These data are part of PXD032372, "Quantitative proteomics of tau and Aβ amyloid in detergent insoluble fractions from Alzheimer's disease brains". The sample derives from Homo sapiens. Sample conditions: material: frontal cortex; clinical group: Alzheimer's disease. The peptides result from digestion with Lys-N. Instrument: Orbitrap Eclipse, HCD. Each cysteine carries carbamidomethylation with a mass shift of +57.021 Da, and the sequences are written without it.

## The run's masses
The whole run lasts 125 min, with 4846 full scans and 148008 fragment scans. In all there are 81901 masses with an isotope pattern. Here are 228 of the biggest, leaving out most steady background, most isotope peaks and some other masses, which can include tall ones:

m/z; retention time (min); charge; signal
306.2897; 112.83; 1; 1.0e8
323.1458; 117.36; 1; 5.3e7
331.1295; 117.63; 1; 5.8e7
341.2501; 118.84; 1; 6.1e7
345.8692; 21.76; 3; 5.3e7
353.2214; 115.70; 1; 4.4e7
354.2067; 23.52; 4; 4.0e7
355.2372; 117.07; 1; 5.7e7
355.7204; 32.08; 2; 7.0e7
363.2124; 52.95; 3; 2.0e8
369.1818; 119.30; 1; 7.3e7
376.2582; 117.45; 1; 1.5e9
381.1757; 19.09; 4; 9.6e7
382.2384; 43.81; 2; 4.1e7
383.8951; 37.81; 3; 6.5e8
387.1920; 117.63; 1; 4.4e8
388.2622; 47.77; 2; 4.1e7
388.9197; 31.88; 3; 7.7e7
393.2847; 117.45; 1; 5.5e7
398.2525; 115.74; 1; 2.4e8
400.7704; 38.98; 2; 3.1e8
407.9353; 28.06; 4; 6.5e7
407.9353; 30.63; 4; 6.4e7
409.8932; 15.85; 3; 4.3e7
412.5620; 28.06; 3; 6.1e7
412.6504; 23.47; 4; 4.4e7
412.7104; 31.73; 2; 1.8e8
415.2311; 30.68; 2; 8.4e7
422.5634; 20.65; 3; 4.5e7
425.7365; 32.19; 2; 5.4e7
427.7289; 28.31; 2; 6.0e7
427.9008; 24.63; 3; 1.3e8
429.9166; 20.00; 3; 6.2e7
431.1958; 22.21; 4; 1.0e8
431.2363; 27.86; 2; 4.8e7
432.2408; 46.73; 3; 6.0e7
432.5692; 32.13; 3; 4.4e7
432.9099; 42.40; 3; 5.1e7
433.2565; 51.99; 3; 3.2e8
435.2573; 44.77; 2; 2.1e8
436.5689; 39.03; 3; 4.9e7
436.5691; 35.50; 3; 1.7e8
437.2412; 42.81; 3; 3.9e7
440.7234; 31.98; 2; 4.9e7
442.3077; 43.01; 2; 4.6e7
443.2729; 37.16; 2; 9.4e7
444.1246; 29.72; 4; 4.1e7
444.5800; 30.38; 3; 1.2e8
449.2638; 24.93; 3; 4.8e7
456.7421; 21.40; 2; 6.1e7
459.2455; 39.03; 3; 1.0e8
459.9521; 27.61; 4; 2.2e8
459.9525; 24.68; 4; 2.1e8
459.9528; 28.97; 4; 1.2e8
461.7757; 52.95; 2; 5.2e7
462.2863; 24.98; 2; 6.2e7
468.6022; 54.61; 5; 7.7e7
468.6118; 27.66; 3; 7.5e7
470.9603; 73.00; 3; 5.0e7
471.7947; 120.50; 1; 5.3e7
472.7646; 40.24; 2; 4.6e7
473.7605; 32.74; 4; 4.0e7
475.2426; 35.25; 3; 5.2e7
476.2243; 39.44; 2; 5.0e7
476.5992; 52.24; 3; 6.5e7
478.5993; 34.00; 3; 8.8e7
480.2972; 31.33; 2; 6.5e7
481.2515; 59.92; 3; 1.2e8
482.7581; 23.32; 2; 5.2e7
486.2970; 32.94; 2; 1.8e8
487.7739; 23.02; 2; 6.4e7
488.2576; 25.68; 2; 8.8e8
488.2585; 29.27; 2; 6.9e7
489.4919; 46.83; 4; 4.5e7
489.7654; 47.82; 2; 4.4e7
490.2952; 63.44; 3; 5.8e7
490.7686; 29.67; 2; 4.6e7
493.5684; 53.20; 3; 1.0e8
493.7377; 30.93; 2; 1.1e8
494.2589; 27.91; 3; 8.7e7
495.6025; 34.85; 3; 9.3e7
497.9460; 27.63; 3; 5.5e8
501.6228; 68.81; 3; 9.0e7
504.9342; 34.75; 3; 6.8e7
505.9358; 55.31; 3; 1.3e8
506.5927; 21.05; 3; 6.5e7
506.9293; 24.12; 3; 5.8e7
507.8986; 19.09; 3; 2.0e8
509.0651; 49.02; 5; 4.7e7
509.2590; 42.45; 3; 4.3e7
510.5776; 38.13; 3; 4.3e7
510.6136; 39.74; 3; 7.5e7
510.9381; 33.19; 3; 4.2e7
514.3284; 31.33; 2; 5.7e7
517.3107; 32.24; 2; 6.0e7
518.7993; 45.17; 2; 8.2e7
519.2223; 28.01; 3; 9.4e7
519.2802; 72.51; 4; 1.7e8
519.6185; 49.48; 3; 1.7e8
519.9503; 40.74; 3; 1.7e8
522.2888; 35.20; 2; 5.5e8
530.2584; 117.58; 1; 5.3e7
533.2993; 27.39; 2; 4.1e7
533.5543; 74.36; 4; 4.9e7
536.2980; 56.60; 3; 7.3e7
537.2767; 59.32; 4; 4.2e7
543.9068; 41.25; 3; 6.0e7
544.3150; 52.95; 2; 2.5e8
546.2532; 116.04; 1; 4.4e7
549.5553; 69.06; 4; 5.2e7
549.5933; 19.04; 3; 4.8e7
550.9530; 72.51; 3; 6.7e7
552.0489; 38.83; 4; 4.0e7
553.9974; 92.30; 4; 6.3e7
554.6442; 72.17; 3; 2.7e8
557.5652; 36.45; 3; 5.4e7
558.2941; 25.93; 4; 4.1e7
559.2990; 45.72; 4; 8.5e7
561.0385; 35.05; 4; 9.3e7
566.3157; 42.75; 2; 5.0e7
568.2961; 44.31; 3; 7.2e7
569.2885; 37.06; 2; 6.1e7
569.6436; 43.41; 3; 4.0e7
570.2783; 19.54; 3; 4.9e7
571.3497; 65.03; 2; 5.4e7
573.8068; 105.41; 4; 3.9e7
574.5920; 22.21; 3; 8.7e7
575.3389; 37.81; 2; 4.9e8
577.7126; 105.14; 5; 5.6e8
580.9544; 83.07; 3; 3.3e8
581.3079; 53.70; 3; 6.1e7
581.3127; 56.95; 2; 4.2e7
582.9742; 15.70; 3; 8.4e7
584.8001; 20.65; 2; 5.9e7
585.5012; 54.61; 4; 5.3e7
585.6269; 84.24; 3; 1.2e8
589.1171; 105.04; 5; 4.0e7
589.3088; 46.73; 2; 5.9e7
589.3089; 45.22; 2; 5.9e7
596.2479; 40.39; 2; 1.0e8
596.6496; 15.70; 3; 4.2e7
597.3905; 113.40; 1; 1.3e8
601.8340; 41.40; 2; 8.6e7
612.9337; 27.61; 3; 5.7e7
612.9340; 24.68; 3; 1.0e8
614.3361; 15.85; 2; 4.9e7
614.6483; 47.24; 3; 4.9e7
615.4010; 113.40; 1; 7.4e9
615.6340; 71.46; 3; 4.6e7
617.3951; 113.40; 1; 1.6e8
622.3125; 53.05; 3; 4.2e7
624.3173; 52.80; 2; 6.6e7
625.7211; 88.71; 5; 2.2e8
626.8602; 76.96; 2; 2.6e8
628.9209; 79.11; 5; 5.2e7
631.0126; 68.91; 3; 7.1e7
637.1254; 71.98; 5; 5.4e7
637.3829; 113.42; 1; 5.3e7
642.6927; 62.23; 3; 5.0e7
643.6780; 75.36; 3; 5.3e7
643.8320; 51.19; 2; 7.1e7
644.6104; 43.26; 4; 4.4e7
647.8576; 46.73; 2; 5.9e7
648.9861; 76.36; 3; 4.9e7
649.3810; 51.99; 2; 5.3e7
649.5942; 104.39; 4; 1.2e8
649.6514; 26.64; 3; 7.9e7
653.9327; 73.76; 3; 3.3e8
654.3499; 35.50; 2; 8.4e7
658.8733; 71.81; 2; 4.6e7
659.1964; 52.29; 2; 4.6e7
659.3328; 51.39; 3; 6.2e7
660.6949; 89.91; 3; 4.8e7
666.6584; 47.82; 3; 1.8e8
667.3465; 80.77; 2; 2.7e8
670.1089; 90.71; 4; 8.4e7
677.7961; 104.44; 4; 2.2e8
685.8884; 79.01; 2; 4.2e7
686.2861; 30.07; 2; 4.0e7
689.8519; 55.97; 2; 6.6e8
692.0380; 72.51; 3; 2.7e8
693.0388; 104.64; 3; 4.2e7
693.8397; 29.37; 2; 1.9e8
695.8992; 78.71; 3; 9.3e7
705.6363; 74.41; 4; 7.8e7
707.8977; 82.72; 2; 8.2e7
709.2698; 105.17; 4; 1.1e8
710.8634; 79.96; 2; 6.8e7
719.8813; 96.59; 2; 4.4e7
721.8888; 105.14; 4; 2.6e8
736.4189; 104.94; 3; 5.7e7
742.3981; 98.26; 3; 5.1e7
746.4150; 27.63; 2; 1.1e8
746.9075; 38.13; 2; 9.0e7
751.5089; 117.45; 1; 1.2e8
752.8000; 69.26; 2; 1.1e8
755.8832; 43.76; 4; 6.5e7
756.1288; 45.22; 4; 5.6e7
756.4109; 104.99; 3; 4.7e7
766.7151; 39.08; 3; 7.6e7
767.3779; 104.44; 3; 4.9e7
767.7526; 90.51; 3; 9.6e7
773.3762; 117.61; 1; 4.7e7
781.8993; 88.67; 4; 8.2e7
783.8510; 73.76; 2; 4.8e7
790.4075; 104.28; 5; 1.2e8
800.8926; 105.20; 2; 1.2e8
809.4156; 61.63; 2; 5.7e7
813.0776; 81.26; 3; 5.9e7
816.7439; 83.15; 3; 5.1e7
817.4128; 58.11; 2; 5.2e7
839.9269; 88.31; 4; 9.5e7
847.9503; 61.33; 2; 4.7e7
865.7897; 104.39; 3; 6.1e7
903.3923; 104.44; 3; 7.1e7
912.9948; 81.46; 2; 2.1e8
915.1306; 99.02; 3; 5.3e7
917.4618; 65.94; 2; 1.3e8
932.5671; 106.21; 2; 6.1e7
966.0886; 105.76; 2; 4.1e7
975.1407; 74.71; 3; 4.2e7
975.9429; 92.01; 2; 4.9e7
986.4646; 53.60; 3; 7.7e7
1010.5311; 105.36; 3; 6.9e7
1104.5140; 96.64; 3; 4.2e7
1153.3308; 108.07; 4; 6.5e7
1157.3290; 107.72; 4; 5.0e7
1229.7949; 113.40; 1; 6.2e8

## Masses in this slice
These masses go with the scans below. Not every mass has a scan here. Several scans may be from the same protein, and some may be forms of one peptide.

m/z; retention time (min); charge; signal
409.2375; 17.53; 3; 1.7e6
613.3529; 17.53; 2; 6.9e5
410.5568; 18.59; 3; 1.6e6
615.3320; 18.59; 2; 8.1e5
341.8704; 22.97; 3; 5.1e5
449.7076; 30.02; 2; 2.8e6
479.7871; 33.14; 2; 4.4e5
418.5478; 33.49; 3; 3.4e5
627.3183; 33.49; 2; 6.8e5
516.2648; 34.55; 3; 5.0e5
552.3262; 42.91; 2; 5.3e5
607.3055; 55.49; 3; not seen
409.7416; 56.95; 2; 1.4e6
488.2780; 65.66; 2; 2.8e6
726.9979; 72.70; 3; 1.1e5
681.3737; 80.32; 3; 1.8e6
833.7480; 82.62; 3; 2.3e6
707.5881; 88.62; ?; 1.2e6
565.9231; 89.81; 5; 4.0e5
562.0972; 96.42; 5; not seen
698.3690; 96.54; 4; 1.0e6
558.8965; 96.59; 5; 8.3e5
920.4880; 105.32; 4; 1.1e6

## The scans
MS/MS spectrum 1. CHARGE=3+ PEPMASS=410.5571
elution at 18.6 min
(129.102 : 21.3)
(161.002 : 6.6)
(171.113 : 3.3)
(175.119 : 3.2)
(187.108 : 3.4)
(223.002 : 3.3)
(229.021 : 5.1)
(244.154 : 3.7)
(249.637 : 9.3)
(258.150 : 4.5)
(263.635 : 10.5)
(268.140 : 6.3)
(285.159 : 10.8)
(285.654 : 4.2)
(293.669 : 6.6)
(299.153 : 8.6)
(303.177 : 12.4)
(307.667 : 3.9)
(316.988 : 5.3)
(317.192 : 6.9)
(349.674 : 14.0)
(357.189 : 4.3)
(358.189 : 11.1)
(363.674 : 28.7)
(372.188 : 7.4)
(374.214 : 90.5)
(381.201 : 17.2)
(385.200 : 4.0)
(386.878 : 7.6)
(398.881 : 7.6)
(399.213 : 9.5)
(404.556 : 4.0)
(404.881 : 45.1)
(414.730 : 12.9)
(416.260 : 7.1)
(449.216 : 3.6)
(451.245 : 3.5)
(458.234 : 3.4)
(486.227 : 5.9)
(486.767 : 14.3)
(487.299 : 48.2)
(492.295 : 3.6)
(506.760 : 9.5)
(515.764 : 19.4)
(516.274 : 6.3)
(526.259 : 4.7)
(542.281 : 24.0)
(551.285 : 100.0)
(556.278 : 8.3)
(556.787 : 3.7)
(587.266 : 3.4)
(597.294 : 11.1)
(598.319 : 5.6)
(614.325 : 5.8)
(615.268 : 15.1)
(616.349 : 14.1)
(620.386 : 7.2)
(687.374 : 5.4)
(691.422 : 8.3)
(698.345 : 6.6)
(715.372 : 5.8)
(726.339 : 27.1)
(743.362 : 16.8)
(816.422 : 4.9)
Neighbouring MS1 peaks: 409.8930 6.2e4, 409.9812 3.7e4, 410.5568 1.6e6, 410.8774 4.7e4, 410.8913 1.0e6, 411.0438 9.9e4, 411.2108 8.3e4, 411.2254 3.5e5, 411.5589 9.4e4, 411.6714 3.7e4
Top hit: KEREAELGARA
Probability correct: 99%
Source protein: Polyadenylate-binding protein 1 (PABPC1, P11940) (or a close relative)
Labelled peaks:
171.113 → internal LG
244.154 → y5++
263.635 → b4-NH3++
299.153 → b5-NH3++
307.667 → b5++
317.192 → y3
357.189 → y4-NH3
363.674 → b6-NH3++
372.188 → b6++
374.214 → y4
404.556 → p-H2O+++
404.881 → p-NH3+++
486.227 → internal EREA
486.767 → y9++
487.299 → y5
526.259 → b4-NH3
542.281 → y10-H2O++
551.285 → y10++
597.294 → b5-NH3
598.319 → y6-H2O
614.325 → b5
616.349 → y6
687.374 → y7
715.372 → a6
726.339 → b6-NH3
743.362 → b6
816.422 → y8

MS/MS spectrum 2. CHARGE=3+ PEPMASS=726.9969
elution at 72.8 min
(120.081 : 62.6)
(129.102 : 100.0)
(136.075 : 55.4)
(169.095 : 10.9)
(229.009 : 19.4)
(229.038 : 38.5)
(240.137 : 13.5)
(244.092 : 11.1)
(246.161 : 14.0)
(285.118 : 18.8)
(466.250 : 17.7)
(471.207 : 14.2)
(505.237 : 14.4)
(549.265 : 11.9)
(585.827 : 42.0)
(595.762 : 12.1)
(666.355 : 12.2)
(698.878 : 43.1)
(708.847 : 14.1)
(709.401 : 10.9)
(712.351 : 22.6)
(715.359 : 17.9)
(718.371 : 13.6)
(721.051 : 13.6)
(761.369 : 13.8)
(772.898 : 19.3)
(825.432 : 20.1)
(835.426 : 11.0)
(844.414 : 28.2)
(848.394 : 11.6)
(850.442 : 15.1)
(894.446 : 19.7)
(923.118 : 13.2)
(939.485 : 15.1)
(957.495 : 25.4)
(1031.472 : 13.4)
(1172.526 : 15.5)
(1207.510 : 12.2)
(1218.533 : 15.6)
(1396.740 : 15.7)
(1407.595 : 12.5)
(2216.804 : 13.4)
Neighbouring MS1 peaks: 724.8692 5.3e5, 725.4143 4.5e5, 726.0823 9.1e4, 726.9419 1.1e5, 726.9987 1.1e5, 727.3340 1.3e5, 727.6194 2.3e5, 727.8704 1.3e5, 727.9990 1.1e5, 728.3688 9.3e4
Top hit: KGFESPSDNSSAM[Oxidation]LLQWHE
Probability correct: 90%
Source protein: Actin-related protein 2/3 complex subunit 5 (ARPC5, O15511)
Labelled peaks:
120.081 → Imm-F
169.095 → b2-NH3
285.118 → y2
471.207 → y3
549.265 → b5
595.762 → b12-NH3++
712.351 → y5
715.359 → b7-H2O
825.432 → y6
848.394 → b8
1207.510 → b12

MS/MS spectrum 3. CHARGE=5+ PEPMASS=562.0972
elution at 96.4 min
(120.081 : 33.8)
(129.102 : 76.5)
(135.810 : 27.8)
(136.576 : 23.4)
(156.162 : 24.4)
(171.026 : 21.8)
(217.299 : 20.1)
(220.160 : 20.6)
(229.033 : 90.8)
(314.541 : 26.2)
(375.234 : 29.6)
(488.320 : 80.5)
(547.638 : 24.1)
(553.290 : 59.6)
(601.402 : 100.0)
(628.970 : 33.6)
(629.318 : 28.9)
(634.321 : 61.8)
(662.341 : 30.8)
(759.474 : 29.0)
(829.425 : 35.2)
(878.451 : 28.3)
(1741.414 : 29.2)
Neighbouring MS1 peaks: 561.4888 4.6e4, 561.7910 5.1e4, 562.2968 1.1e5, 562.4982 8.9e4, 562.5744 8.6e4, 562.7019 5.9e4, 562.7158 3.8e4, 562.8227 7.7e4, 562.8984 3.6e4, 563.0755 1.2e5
Top hit: KQAEFGRREIEIAEQDM[Oxidation]SALISLR
Probability correct: 90%
Source protein: S-adenosylhomocysteine hydrolase-like protein 1 (AHCYL1, O43865)
Labelled peaks:
120.081 → b2-H2O++
375.234 → y3
488.320 → y4
553.290 → b14+++
601.402 → y5
634.321 → b16+++
759.474 → y7
829.425 → b14++

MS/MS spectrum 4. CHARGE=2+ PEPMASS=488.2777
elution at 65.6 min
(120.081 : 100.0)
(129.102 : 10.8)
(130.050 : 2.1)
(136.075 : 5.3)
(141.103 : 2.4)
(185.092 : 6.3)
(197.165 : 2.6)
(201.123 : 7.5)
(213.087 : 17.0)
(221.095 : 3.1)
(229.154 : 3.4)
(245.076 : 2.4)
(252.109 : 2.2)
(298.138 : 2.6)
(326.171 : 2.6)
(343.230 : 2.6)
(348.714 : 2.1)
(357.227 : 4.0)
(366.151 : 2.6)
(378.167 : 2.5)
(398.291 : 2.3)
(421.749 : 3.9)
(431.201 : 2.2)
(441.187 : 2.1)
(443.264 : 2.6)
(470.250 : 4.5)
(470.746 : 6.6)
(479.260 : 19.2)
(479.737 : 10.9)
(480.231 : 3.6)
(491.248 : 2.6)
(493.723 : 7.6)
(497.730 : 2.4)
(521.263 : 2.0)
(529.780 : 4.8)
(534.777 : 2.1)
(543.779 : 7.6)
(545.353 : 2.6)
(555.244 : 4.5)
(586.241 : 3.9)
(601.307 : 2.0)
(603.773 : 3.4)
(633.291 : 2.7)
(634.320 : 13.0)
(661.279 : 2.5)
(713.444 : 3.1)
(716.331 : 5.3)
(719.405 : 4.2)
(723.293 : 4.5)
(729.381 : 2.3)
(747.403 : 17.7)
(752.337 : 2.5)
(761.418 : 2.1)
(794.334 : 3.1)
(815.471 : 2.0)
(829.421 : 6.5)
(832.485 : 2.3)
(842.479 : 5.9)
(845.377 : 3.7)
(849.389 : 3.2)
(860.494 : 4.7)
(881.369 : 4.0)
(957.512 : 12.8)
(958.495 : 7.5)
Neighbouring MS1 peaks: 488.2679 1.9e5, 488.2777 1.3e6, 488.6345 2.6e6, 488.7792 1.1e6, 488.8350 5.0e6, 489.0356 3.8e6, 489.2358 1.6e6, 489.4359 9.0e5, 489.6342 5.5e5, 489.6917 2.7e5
Top hit: KQDVYLLP
Probability correct: 90%
Source protein: S-adenosylhomocysteine hydrolase-like protein 1 (AHCYL1, O43865) (or a close relative)
Labelled peaks:
136.075 → Imm-Y
229.154 → y2
634.320 → b5
719.405 → y6
747.403 → b6
842.479 → b7-H2O
860.494 → b7
Looks chimeric with: KLRFPAEDEFPDLSAHNNHMA, charge 5, m/z 488.63; its peaks: y2 221.095, b3 398.291, b4 545.353, y5 586.241, b6 713.444, y7 794.334, y8 881.369, b8 957.512

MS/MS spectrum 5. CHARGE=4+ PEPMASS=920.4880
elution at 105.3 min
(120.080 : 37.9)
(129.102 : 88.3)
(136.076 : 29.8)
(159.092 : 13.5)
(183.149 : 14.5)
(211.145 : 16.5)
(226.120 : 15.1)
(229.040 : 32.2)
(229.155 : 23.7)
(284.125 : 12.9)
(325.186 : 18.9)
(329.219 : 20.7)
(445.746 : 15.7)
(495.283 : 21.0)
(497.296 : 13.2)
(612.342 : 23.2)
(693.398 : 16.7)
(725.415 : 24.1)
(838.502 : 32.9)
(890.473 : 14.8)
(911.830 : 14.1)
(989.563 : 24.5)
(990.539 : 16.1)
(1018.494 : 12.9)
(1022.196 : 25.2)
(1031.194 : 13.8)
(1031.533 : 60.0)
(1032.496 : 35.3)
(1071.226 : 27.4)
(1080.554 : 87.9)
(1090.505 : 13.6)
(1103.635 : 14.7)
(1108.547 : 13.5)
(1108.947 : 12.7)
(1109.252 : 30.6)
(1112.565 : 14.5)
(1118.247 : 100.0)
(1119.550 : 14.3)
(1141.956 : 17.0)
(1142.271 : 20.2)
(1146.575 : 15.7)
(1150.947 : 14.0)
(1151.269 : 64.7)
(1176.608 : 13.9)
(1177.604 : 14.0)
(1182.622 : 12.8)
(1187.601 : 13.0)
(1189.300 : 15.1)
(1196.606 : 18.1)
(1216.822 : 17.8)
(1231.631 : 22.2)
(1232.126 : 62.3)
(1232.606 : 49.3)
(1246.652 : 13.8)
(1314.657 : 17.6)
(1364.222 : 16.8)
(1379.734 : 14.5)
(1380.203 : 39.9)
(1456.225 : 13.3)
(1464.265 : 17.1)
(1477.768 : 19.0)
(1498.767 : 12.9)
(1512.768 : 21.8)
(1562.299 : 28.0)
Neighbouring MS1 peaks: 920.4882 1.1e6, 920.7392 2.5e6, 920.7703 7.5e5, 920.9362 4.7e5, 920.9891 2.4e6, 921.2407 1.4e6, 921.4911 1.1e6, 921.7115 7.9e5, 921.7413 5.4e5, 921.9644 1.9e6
Top hit: KSLPADILYEDQQCLVFRDVAPQAPVHFLVIP
Probability correct: 90%
Source protein: Adenosine 5'-monophosphoramidase HINT2 (HINT2, Q9BX68)
Labelled peaks:
120.080 → Imm-F
136.076 → Imm-Y
211.145 → y2-H2O
229.155 → y2
284.125 → internal PAD
329.219 → b3
612.342 → b6
725.415 → b7
838.502 → b8
1031.194 → b27+++
1080.554 → b18-NH3++
1103.635 → y10-NH3
1146.575 → b19++
1150.947 → b30+++
1187.601 → b20-NH3++
1231.631 → b21++
1232.126 → b21++ iso1
1477.768 → b26++

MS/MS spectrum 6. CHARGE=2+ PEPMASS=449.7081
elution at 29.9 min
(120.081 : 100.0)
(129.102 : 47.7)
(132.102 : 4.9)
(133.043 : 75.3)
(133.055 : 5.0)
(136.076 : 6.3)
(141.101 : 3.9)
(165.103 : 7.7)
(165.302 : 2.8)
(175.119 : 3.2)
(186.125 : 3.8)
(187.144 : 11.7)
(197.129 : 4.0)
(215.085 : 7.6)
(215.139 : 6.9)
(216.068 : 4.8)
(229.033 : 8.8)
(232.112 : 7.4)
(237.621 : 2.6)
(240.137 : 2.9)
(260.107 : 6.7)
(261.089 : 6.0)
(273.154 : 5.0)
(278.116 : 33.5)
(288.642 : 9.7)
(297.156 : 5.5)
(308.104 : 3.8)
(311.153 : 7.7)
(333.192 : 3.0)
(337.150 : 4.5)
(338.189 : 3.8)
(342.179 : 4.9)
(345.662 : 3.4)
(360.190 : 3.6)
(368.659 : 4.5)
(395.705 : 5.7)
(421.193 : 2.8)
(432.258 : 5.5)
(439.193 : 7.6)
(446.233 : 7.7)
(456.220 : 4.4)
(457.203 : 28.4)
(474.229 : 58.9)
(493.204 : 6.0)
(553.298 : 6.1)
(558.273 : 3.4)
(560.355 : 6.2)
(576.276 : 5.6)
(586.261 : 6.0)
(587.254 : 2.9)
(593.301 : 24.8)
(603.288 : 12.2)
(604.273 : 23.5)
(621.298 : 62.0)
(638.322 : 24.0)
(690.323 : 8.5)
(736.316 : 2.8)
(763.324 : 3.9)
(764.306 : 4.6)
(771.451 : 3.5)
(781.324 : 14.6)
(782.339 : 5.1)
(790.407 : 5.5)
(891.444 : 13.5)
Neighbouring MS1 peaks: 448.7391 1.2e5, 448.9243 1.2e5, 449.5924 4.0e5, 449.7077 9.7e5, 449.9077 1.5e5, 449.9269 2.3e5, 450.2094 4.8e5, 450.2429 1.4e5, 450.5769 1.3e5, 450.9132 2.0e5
Top hit: KGSSNFCV
Probability correct: 99%
Source protein: S-adenosylhomocysteine hydrolase-like protein 1 (AHCYL1, O43865)
Labelled peaks:
120.081 → Imm-F
133.043 → Imm-C(cam)
186.125 → b2
237.621 → b5++
260.107 → y2-H2O
273.154 → b3
278.116 → y2
308.104 → internal FC
311.153 → b6++
342.179 → b4-H2O
360.190 → b4
446.233 → a5
456.220 → b5-H2O
457.203 → b5-NH3
474.229 → b5
593.301 → a6
603.288 → b6-H2O
604.273 → b6-NH3
621.298 → b6
763.324 → b7-H2O
764.306 → b7-NH3
781.324 → b7

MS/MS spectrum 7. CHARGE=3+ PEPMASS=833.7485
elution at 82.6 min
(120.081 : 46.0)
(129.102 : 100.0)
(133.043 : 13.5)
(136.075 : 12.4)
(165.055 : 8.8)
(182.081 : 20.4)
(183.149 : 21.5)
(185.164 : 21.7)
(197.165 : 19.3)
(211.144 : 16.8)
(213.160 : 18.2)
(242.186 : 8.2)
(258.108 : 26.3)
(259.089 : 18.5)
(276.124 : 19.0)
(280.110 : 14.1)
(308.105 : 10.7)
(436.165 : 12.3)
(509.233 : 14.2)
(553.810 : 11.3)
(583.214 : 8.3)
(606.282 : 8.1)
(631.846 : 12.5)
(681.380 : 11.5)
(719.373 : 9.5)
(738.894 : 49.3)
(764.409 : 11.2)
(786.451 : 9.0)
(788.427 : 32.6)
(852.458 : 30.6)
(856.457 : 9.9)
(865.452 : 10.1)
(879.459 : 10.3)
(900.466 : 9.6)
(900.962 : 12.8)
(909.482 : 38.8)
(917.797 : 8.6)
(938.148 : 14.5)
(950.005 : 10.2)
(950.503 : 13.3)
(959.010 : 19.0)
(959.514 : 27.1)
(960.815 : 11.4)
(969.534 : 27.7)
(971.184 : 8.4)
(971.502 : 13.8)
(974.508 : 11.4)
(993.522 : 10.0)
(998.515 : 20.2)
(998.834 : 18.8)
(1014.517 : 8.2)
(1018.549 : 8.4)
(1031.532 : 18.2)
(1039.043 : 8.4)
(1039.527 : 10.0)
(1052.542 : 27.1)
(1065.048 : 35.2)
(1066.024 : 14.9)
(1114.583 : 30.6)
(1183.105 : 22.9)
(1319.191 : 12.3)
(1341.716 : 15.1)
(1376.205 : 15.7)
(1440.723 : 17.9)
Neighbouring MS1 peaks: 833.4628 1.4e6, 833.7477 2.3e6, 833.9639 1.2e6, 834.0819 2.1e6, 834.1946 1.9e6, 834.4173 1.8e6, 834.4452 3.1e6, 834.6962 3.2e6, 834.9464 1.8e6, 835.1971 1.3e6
Top hit: KPVNTFVHEPLVDVQNVCFQE
Probability correct: 99%
Source protein: Ribonuclease pancreatic (RNASE1, P07998)
Labelled peaks:
120.081 → Imm-F
133.043 → Imm-C(cam)
258.108 → y2-H2O
259.089 → y2-NH3
276.124 → y2
436.165 → internal CFQ
583.214 → y4
631.846 → b11++
681.380 → b12++
738.894 → b13++
786.451 → b7
788.427 → b14++
852.458 → b15++
900.466 → b16-H2O++
900.962 → b16-NH3++
909.482 → b16++
950.005 → b17-H2O++
950.503 → b17-NH3++
959.010 → b17++
959.514 → b17++ iso1
1039.043 → b18++
1052.542 → b9

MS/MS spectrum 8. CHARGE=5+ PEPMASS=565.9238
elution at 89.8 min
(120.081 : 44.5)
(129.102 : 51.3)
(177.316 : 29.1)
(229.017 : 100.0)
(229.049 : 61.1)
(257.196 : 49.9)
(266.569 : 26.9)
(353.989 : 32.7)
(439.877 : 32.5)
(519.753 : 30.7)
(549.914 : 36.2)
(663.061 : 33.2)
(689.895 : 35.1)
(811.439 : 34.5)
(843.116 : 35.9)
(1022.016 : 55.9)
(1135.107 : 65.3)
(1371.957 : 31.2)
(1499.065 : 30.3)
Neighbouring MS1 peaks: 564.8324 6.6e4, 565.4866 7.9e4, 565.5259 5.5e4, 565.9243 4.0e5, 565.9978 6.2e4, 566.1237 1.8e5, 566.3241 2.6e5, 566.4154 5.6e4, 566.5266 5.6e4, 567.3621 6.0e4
Top hit: KKPIPRISQAEEEDQQLLGHLLLVA
Probability correct: 60%
Source protein: Adenosine 5'-monophosphoramidase HINT2 (HINT2, Q9BX68), if the peptide is right
Labelled peaks:
129.102 → b2++
257.196 → b2
811.439 → b14++

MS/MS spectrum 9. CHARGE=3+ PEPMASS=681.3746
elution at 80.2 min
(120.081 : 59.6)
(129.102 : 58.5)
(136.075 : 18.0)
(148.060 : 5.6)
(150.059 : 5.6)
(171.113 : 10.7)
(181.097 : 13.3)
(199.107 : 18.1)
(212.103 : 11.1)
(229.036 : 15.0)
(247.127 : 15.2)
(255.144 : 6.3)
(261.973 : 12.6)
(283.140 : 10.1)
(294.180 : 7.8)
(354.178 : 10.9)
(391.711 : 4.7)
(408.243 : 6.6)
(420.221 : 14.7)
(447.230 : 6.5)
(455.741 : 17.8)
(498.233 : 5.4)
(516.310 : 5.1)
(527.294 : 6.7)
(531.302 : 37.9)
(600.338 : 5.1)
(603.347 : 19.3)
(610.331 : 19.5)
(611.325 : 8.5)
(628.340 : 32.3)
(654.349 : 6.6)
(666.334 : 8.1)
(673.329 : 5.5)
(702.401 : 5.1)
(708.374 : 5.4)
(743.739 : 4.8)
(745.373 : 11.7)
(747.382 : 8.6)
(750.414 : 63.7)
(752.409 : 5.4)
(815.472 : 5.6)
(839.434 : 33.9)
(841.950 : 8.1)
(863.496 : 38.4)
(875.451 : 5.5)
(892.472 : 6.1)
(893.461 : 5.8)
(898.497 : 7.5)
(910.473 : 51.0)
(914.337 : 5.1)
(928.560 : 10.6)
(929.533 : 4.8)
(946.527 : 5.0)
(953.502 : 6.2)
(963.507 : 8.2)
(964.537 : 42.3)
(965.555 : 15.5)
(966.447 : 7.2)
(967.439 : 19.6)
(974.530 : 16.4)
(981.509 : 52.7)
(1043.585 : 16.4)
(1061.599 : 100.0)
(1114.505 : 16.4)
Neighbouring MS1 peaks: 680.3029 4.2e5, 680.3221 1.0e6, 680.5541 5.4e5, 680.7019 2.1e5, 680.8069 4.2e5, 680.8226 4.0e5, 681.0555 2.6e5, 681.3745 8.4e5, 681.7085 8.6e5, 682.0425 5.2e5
Top hit: KAQQATPGGAAPTIFSRILD
Probability correct: 99%
Source protein: Adenosine 5'-monophosphoramidase HINT2 (HINT2, Q9BX68)
Labelled peaks:
120.081 → Imm-F
171.113 → internal TP-CO
181.097 → internal TP-H2O
199.107 → internal TP
212.103 → internal PGG
247.127 → y2
255.144 → b5-H2O++
283.140 → internal PGGA
354.178 → internal PGGAA
391.711 → b8++
420.221 → b9++
447.230 → b10-NH3++
455.741 → b10++
516.310 → y4
527.294 → b5
531.302 → y9++
603.347 → y5
610.331 → b6-H2O
628.340 → b6
708.374 → b7-NH3
750.414 → y6
839.434 → b9
841.950 → b17++
863.496 → y7
892.472 → b10-H2O
898.497 → b18++
910.473 → b10
946.527 → y8-H2O
963.507 → b11-H2O
964.537 → y8
981.509 → b11
1043.585 → y9-H2O
1061.599 → y9

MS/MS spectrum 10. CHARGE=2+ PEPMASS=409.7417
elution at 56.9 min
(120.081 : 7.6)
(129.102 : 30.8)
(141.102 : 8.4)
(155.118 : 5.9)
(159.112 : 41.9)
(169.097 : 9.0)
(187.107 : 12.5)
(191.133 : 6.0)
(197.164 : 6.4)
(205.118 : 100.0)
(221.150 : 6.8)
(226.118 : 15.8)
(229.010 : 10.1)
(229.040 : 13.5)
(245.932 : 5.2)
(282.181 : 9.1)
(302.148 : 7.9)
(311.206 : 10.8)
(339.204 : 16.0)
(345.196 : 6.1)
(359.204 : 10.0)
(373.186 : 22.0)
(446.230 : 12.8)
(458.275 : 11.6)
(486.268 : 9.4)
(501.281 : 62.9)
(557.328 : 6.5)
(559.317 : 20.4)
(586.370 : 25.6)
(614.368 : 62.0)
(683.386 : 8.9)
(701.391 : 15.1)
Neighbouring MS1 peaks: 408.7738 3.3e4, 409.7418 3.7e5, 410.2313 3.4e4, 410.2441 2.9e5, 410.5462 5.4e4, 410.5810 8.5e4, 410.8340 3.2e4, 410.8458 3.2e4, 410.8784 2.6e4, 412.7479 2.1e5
Top hit: KFGPALSV
Probability correct: 90%
Source protein: Polyadenylate-binding protein 1 (PABPC1, P11940) (or a close relative)
Labelled peaks:
120.081 → Imm-F
141.102 → internal PA-CO
169.097 → internal PA
187.107 → y2-H2O
205.118 → y2
226.118 → internal GPA
282.181 → internal PAL
302.148 → internal FGP
339.204 → internal GPAL
373.186 → internal FGPA
501.281 → b5
586.370 → a6
614.368 → b6
683.386 → b7-H2O
701.391 → b7

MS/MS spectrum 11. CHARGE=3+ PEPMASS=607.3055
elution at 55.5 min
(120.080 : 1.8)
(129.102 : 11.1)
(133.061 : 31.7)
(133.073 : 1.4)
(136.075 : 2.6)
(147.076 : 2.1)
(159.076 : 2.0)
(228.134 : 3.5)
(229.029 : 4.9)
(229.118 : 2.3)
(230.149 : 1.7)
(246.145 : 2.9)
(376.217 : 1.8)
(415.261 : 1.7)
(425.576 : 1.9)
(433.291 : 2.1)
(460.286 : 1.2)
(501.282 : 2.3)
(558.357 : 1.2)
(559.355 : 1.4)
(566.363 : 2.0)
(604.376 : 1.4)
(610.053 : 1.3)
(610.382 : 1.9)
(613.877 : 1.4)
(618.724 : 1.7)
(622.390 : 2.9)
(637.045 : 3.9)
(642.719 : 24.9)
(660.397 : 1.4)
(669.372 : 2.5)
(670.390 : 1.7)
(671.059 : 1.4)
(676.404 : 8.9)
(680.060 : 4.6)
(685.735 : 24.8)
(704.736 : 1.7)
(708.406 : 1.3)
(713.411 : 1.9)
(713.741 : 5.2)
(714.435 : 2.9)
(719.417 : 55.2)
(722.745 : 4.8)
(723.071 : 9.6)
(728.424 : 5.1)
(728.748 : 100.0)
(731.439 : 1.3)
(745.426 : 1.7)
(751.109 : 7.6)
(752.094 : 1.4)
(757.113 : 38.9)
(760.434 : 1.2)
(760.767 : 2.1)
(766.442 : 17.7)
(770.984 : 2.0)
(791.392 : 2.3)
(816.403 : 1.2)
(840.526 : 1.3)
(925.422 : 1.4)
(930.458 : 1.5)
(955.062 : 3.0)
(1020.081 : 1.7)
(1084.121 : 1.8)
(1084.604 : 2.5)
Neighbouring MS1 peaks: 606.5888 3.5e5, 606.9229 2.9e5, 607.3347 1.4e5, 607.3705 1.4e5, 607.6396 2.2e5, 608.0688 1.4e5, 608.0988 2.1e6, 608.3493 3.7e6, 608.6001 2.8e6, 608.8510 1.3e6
Top hit: KLCVPAM[Oxidation]NVNDSVTKQ
Probability correct: 90%
Source protein: S-adenosylhomocysteine hydrolase-like protein 1 (AHCYL1, O43865) (or a close relative)
Labelled peaks:
147.076 → y1
376.217 → y3
501.282 → b4
669.372 → b6
791.392 → y7
816.403 → b7
930.458 → b8

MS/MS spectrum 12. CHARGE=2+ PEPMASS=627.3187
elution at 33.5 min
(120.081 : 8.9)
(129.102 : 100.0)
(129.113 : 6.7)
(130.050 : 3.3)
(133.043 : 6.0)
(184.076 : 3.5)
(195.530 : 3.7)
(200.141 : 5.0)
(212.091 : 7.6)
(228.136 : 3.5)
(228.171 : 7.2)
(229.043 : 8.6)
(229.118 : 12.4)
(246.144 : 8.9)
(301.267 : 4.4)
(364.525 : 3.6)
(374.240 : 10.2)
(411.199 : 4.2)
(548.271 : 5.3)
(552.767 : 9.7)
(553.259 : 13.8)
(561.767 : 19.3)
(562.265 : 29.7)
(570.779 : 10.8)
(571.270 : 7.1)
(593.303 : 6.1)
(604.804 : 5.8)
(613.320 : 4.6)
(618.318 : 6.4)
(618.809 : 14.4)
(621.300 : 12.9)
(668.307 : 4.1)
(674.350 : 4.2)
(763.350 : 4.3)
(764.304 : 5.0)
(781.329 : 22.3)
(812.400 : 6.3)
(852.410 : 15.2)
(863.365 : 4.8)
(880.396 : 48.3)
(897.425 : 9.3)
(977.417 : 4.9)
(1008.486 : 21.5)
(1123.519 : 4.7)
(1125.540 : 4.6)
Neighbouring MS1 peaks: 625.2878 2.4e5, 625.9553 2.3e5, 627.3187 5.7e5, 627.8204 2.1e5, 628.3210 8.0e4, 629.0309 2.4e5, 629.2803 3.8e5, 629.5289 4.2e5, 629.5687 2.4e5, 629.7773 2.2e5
Top hit: KGSSNFCVKNI
Probability correct: 99%
Source protein: S-adenosylhomocysteine hydrolase-like protein 1 (AHCYL1, O43865)
Labelled peaks:
120.081 → Imm-F
133.043 → Imm-C(cam)
228.136 → y2-H2O
228.171 → internal VK
229.118 → y2-NH3
246.144 → y2
374.240 → y3
552.767 → b10-H2O++
553.259 → b10-NH3++
561.767 → b10++
593.303 → a6
618.318 → p-H2O++
618.809 → p-NH3++
621.300 → b6
764.304 → b7-NH3
781.329 → b7
863.365 → b8-NH3
880.396 → b8
1008.486 → b9
1125.540 → y10

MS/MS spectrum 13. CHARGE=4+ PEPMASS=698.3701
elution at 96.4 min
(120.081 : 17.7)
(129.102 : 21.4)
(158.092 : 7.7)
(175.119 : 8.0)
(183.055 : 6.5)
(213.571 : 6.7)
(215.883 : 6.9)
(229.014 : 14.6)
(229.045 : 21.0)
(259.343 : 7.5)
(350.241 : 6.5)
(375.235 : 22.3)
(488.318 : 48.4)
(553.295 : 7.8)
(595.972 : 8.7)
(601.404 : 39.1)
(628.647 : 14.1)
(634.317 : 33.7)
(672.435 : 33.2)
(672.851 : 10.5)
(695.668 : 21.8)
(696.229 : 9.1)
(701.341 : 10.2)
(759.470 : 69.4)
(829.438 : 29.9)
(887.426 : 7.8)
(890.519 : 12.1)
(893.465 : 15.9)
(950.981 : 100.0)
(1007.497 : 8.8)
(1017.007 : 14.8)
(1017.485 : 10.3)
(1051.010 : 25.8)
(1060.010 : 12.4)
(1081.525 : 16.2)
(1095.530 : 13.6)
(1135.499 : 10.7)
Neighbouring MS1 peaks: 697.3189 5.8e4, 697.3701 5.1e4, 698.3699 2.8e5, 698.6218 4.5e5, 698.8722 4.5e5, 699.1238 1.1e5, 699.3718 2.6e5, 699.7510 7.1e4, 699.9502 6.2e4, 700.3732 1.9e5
Against scan 3, the neutral mass is about 16.00 Da lighter. Recurring here: that scan's b14++, b14+++, b16+++, y3, y4, y5 and y7.
Top hit: KQAEFGRREIEIAEQDMSALISLR
Probability correct: 90%
Source protein: S-adenosylhomocysteine hydrolase-like protein 1 (AHCYL1, O43865)
Labelled peaks:
120.081 → b2-H2O++
158.092 → y1-NH3
175.119 → y1
375.235 → y3
488.318 → y4
553.295 → b14+++
595.972 → b15+++
601.404 → y5
634.317 → b16+++
672.435 → y6
672.851 → b11++
759.470 → y7
829.438 → b14++
890.519 → y8
893.465 → b15++
950.981 → b16++
1007.497 → b17-H2O++
1051.010 → b18-H2O++
1060.010 → b18++
1095.530 → b19++

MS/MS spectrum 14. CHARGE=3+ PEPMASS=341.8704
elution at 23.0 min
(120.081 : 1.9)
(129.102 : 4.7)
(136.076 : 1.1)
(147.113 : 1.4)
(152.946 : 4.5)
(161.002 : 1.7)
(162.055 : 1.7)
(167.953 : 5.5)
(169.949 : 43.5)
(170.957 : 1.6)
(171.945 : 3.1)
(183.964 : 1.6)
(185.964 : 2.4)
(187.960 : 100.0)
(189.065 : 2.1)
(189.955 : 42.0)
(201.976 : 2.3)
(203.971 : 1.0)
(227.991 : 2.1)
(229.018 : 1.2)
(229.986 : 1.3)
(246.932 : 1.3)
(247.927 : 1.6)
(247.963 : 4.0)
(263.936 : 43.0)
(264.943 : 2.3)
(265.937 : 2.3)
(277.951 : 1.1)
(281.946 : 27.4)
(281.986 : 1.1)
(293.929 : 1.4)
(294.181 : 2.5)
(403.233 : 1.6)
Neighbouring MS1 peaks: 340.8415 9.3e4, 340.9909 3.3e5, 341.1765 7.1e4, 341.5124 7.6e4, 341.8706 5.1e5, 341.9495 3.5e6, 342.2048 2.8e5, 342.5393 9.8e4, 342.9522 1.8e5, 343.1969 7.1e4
Top hit: KKYPNVFK
Probability correct: 85%
Source protein: S-adenosylhomocysteine hydrolase-like protein 1 (AHCYL1, O43865)
Labelled peaks:
120.081 → Imm-F
129.102 → b2++
136.076 → Imm-Y
147.113 → y1
294.181 → y2
403.233 → b3-NH3

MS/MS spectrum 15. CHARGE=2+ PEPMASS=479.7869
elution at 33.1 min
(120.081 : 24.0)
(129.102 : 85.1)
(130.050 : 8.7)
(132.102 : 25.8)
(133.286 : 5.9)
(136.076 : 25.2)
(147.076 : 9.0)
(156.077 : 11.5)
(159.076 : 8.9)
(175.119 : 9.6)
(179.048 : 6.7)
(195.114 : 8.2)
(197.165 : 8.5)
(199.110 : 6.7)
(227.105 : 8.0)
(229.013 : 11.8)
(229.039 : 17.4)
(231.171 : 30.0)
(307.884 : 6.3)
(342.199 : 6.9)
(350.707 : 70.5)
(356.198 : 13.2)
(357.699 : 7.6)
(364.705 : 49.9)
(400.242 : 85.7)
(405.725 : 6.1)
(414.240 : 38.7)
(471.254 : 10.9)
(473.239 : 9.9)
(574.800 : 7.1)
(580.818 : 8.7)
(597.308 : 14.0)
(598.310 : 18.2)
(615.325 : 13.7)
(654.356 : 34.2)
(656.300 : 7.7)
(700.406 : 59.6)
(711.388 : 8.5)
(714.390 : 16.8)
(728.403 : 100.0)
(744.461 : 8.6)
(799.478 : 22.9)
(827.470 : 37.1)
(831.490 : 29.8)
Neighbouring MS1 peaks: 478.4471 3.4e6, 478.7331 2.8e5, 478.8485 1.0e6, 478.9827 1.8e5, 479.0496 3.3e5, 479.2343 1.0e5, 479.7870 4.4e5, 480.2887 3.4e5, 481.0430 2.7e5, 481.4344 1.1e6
Top hit: KDRAGSIVL
Probability correct: 90%
Source protein: Actin-related protein 2/3 complex subunit 5 (ARPC5, O15511)
Labelled peaks:
132.102 → y1
227.105 → b2-NH3
231.171 → y2
356.198 → b7-NH3++
364.705 → b7++
405.725 → b8-NH3++
414.240 → b8++
597.308 → b6-H2O
615.325 → b6
700.406 → a7
711.388 → b7-NH3
728.403 → b7
799.478 → a8
827.470 → b8

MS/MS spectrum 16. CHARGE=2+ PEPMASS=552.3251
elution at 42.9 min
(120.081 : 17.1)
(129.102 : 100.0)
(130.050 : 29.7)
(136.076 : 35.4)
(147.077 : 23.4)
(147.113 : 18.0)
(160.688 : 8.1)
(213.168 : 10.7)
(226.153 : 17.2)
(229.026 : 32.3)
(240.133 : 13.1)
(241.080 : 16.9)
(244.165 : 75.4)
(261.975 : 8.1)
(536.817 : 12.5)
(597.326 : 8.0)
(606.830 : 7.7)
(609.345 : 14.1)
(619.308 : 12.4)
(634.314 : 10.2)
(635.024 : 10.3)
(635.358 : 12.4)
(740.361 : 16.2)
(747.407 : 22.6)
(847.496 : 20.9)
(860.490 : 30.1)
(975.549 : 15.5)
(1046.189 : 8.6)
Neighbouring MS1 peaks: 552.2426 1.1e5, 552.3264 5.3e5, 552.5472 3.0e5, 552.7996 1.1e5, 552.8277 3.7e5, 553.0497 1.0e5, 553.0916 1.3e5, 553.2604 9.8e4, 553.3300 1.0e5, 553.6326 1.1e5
Compared with scan 4, the neutral mass is about 128.09 Da heavier. The peaks in common include scan 4's b5, b6 and b7. Moved by the same mass: scan 4's y6 to 847.496 (y7 here).
Top hit: KQDVYLLPK
Probability correct: 99%
Source protein: S-adenosylhomocysteine hydrolase-like protein 1 (AHCYL1, O43865) (or a close relative)
Labelled peaks:
129.102 → y1-H2O
136.076 → Imm-Y
147.113 → y1
226.153 → y2-H2O
240.133 → b2-NH3
244.165 → y2
634.314 → b5
747.407 → b6
847.496 → y7
860.490 → b7
975.549 → y8

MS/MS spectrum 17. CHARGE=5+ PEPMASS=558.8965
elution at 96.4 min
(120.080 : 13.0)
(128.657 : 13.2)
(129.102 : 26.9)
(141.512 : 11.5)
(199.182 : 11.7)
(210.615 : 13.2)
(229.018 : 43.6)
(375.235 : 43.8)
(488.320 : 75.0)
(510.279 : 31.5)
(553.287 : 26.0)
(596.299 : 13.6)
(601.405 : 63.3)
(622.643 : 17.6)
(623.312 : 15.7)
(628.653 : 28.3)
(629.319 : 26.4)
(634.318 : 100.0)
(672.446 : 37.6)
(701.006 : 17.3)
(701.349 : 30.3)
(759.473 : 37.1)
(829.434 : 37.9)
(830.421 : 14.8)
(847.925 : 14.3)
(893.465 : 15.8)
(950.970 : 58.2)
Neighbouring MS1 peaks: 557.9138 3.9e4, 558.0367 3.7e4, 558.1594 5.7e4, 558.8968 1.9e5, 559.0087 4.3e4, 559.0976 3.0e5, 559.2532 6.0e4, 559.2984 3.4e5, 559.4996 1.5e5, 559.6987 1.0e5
The same neutral mass as scan 13, at another charge and at about the same time. The peaks in common include scan 13's b15++, b16++, b16+++, y3, y4, y5, y6 and y7.
Top hit: KQAEFGRREIEIAEQDMSALISLR
Probability correct: 90%
Source protein: S-adenosylhomocysteine hydrolase-like protein 1 (AHCYL1, O43865)
Labelled peaks:
120.080 → b2-H2O++
375.235 → y3
488.320 → y4
510.279 → b13+++
553.287 → b14+++
601.405 → y5
623.312 → y11-NH3++
634.318 → b16+++
672.446 → y6
759.473 → y7
829.434 → b14++
893.465 → b15++
950.970 → b16++

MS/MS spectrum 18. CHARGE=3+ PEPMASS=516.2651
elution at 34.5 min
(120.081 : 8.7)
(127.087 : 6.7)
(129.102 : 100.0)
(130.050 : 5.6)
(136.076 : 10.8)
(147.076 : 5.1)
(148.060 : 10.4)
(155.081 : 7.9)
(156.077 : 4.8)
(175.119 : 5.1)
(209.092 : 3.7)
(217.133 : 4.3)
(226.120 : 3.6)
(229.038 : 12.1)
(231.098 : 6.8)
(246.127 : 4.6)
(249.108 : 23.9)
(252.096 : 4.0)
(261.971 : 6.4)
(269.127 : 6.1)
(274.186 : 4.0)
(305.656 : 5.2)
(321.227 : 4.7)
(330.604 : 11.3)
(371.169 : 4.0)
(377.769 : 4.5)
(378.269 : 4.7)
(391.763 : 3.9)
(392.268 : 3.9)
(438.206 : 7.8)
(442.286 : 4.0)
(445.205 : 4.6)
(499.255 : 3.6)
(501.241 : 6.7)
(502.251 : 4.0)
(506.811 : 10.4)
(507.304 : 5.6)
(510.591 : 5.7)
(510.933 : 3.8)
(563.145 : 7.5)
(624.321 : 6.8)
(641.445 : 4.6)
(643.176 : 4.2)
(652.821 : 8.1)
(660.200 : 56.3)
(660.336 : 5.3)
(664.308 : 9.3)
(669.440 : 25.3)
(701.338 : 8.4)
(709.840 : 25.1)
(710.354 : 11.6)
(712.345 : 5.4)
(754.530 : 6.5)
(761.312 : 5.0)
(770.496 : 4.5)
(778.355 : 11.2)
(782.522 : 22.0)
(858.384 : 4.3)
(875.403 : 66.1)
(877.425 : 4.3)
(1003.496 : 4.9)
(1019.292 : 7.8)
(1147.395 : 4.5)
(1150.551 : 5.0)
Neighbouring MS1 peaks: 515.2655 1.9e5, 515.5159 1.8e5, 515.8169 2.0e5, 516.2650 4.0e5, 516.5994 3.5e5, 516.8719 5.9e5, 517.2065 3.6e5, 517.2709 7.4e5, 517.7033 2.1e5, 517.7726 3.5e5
Top hit: KNGPFKPNYYRY
Probability correct: 99%
Source protein: S-adenosylhomocysteine hydrolase-like protein 1 (AHCYL1, O43865) (or a close relative)
Labelled peaks:
120.081 → Imm-F
136.076 → Imm-Y
226.120 → b2-NH3
438.206 → y6++
501.241 → y3
502.251 → y7++
510.591 → p-NH3+++
624.321 → y9++
652.821 → y10++
664.308 → y4
701.338 → y11-NH3++
709.840 → y11++
761.312 → y5-NH3
778.355 → y5
858.384 → y6-NH3
875.403 → y6
1003.496 → y7
1150.551 → y8

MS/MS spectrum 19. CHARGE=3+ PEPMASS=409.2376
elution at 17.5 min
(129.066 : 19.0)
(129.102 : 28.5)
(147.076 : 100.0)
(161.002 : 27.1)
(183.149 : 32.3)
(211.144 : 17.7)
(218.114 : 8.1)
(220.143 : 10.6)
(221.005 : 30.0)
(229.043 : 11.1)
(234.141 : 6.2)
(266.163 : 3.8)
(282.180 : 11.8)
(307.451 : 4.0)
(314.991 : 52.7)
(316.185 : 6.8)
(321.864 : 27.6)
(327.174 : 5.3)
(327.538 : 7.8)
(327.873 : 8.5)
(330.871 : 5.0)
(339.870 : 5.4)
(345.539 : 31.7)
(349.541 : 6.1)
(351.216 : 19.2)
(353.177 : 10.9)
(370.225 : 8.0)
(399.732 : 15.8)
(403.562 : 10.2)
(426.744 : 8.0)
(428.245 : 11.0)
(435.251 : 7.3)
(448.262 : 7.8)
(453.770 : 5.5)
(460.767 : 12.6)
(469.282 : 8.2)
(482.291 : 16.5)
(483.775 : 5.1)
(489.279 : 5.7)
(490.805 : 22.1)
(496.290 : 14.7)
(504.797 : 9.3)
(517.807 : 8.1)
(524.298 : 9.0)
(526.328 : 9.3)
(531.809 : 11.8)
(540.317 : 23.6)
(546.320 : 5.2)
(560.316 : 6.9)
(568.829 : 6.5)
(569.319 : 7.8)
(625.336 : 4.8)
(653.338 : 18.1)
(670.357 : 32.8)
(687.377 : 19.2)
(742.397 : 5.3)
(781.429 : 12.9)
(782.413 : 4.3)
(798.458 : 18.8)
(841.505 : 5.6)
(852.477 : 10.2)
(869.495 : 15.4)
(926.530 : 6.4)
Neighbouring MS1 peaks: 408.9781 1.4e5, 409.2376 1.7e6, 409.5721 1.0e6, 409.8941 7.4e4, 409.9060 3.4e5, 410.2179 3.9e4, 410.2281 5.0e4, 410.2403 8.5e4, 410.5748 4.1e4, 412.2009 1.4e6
Top hit: KRAQGEKPLAGA
Probability correct: 99%
Source protein: S-adenosylhomocysteine hydrolase-like protein 1 (AHCYL1, O43865) (or a close relative)
Labelled peaks:
129.066 → y2-H2O
147.076 → y2
218.114 → y3
234.141 → b4-NH3++
282.180 → internal PLA
327.174 → b6-NH3++
399.732 → b7++
403.562 → p-NH3+++
428.245 → y5
448.262 → b8++
496.290 → b9-NH3++
504.797 → b9++
524.298 → b5-NH3
531.809 → b10-NH3++
540.317 → b10++
560.316 → b11-NH3++
568.829 → b11++
653.338 → b6-NH3
670.357 → b6
742.397 → y8
781.429 → b7-NH3
798.458 → b7

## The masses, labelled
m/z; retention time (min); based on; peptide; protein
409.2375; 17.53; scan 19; KRAQGEKPLAGA; AHCYL1 (or a close relative)
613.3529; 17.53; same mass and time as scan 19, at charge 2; KRAQGEKPLAGA; AHCYL1 (or a close relative)
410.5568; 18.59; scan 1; KEREAELGARA; PABPC1 (or a close relative)
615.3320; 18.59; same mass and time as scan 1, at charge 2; KEREAELGARA; PABPC1 (or a close relative)
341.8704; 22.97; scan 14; KKYPNVFK; AHCYL1
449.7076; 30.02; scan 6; KGSSNFCV; AHCYL1
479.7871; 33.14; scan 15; KDRAGSIVL; ARPC5
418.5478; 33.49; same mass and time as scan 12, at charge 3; KGSSNFCVKNI; AHCYL1
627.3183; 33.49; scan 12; KGSSNFCVKNI; AHCYL1
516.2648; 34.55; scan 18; KNGPFKPNYYRY; AHCYL1 (or a close relative)
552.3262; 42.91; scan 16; KQDVYLLPK; AHCYL1 (or a close relative)
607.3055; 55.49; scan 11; KLCVPAM[Oxidation]NVNDSVTKQ; AHCYL1 (or a close relative)
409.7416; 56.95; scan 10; KFGPALSV; PABPC1 (or a close relative)
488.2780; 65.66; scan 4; KQDVYLLP; AHCYL1 (or a close relative)
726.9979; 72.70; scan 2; KGFESPSDNSSAM[Oxidation]LLQWHE; ARPC5
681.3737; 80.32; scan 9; KAQQATPGGAAPTIFSRILD; HINT2
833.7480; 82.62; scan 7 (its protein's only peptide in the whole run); KPVNTFVHEPLVDVQNVCFQE; RNASE1 (rests on one peptide)
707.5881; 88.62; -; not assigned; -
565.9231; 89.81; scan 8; KKPIPRISQAEEEDQQLLGHLLLVA (uncertain); HINT2, if the peptide is right
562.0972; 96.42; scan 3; KQAEFGRREIEIAEQDM[Oxidation]SALISLR; AHCYL1
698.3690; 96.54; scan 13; KQAEFGRREIEIAEQDMSALISLR; AHCYL1
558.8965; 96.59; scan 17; KQAEFGRREIEIAEQDMSALISLR; AHCYL1
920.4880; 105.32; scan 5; KSLPADILYEDQQCLVFRDVAPQAPVHFLVIP; HINT2

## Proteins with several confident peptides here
- Scans 1 and 10: 2 peptides of Polyadenylate-binding protein 1 (PABPC1, P11940). These scans cover residues 177-187 and 213-220 of its 636 residues. Each could also come from a close relative.
- Scans 2 and 15: 2 peptides of Actin-related protein 2/3 complex subunit 5 (ARPC5, O15511). These scans cover residues 72-80 and 112-130 of its 151 residues.
- Scans 3, 4, 6, 11, 12, 13, 14, 16, 17, 18 and 19: 9 peptides of S-adenosylhomocysteine hydrolase-like protein 1 (AHCYL1, O43865). These scans cover residues 100-146, 239-246, 270-285, 478-486 and 519-530 of its 530 residues. 5 of the peptides could also come from a close relative.
- Scans 5 and 9: 2 peptides of Adenosine 5'-monophosphoramidase HINT2 (HINT2, Q9BX68). These scans cover residues 42-93 of its 163 residues. Scan 8 may belong here too.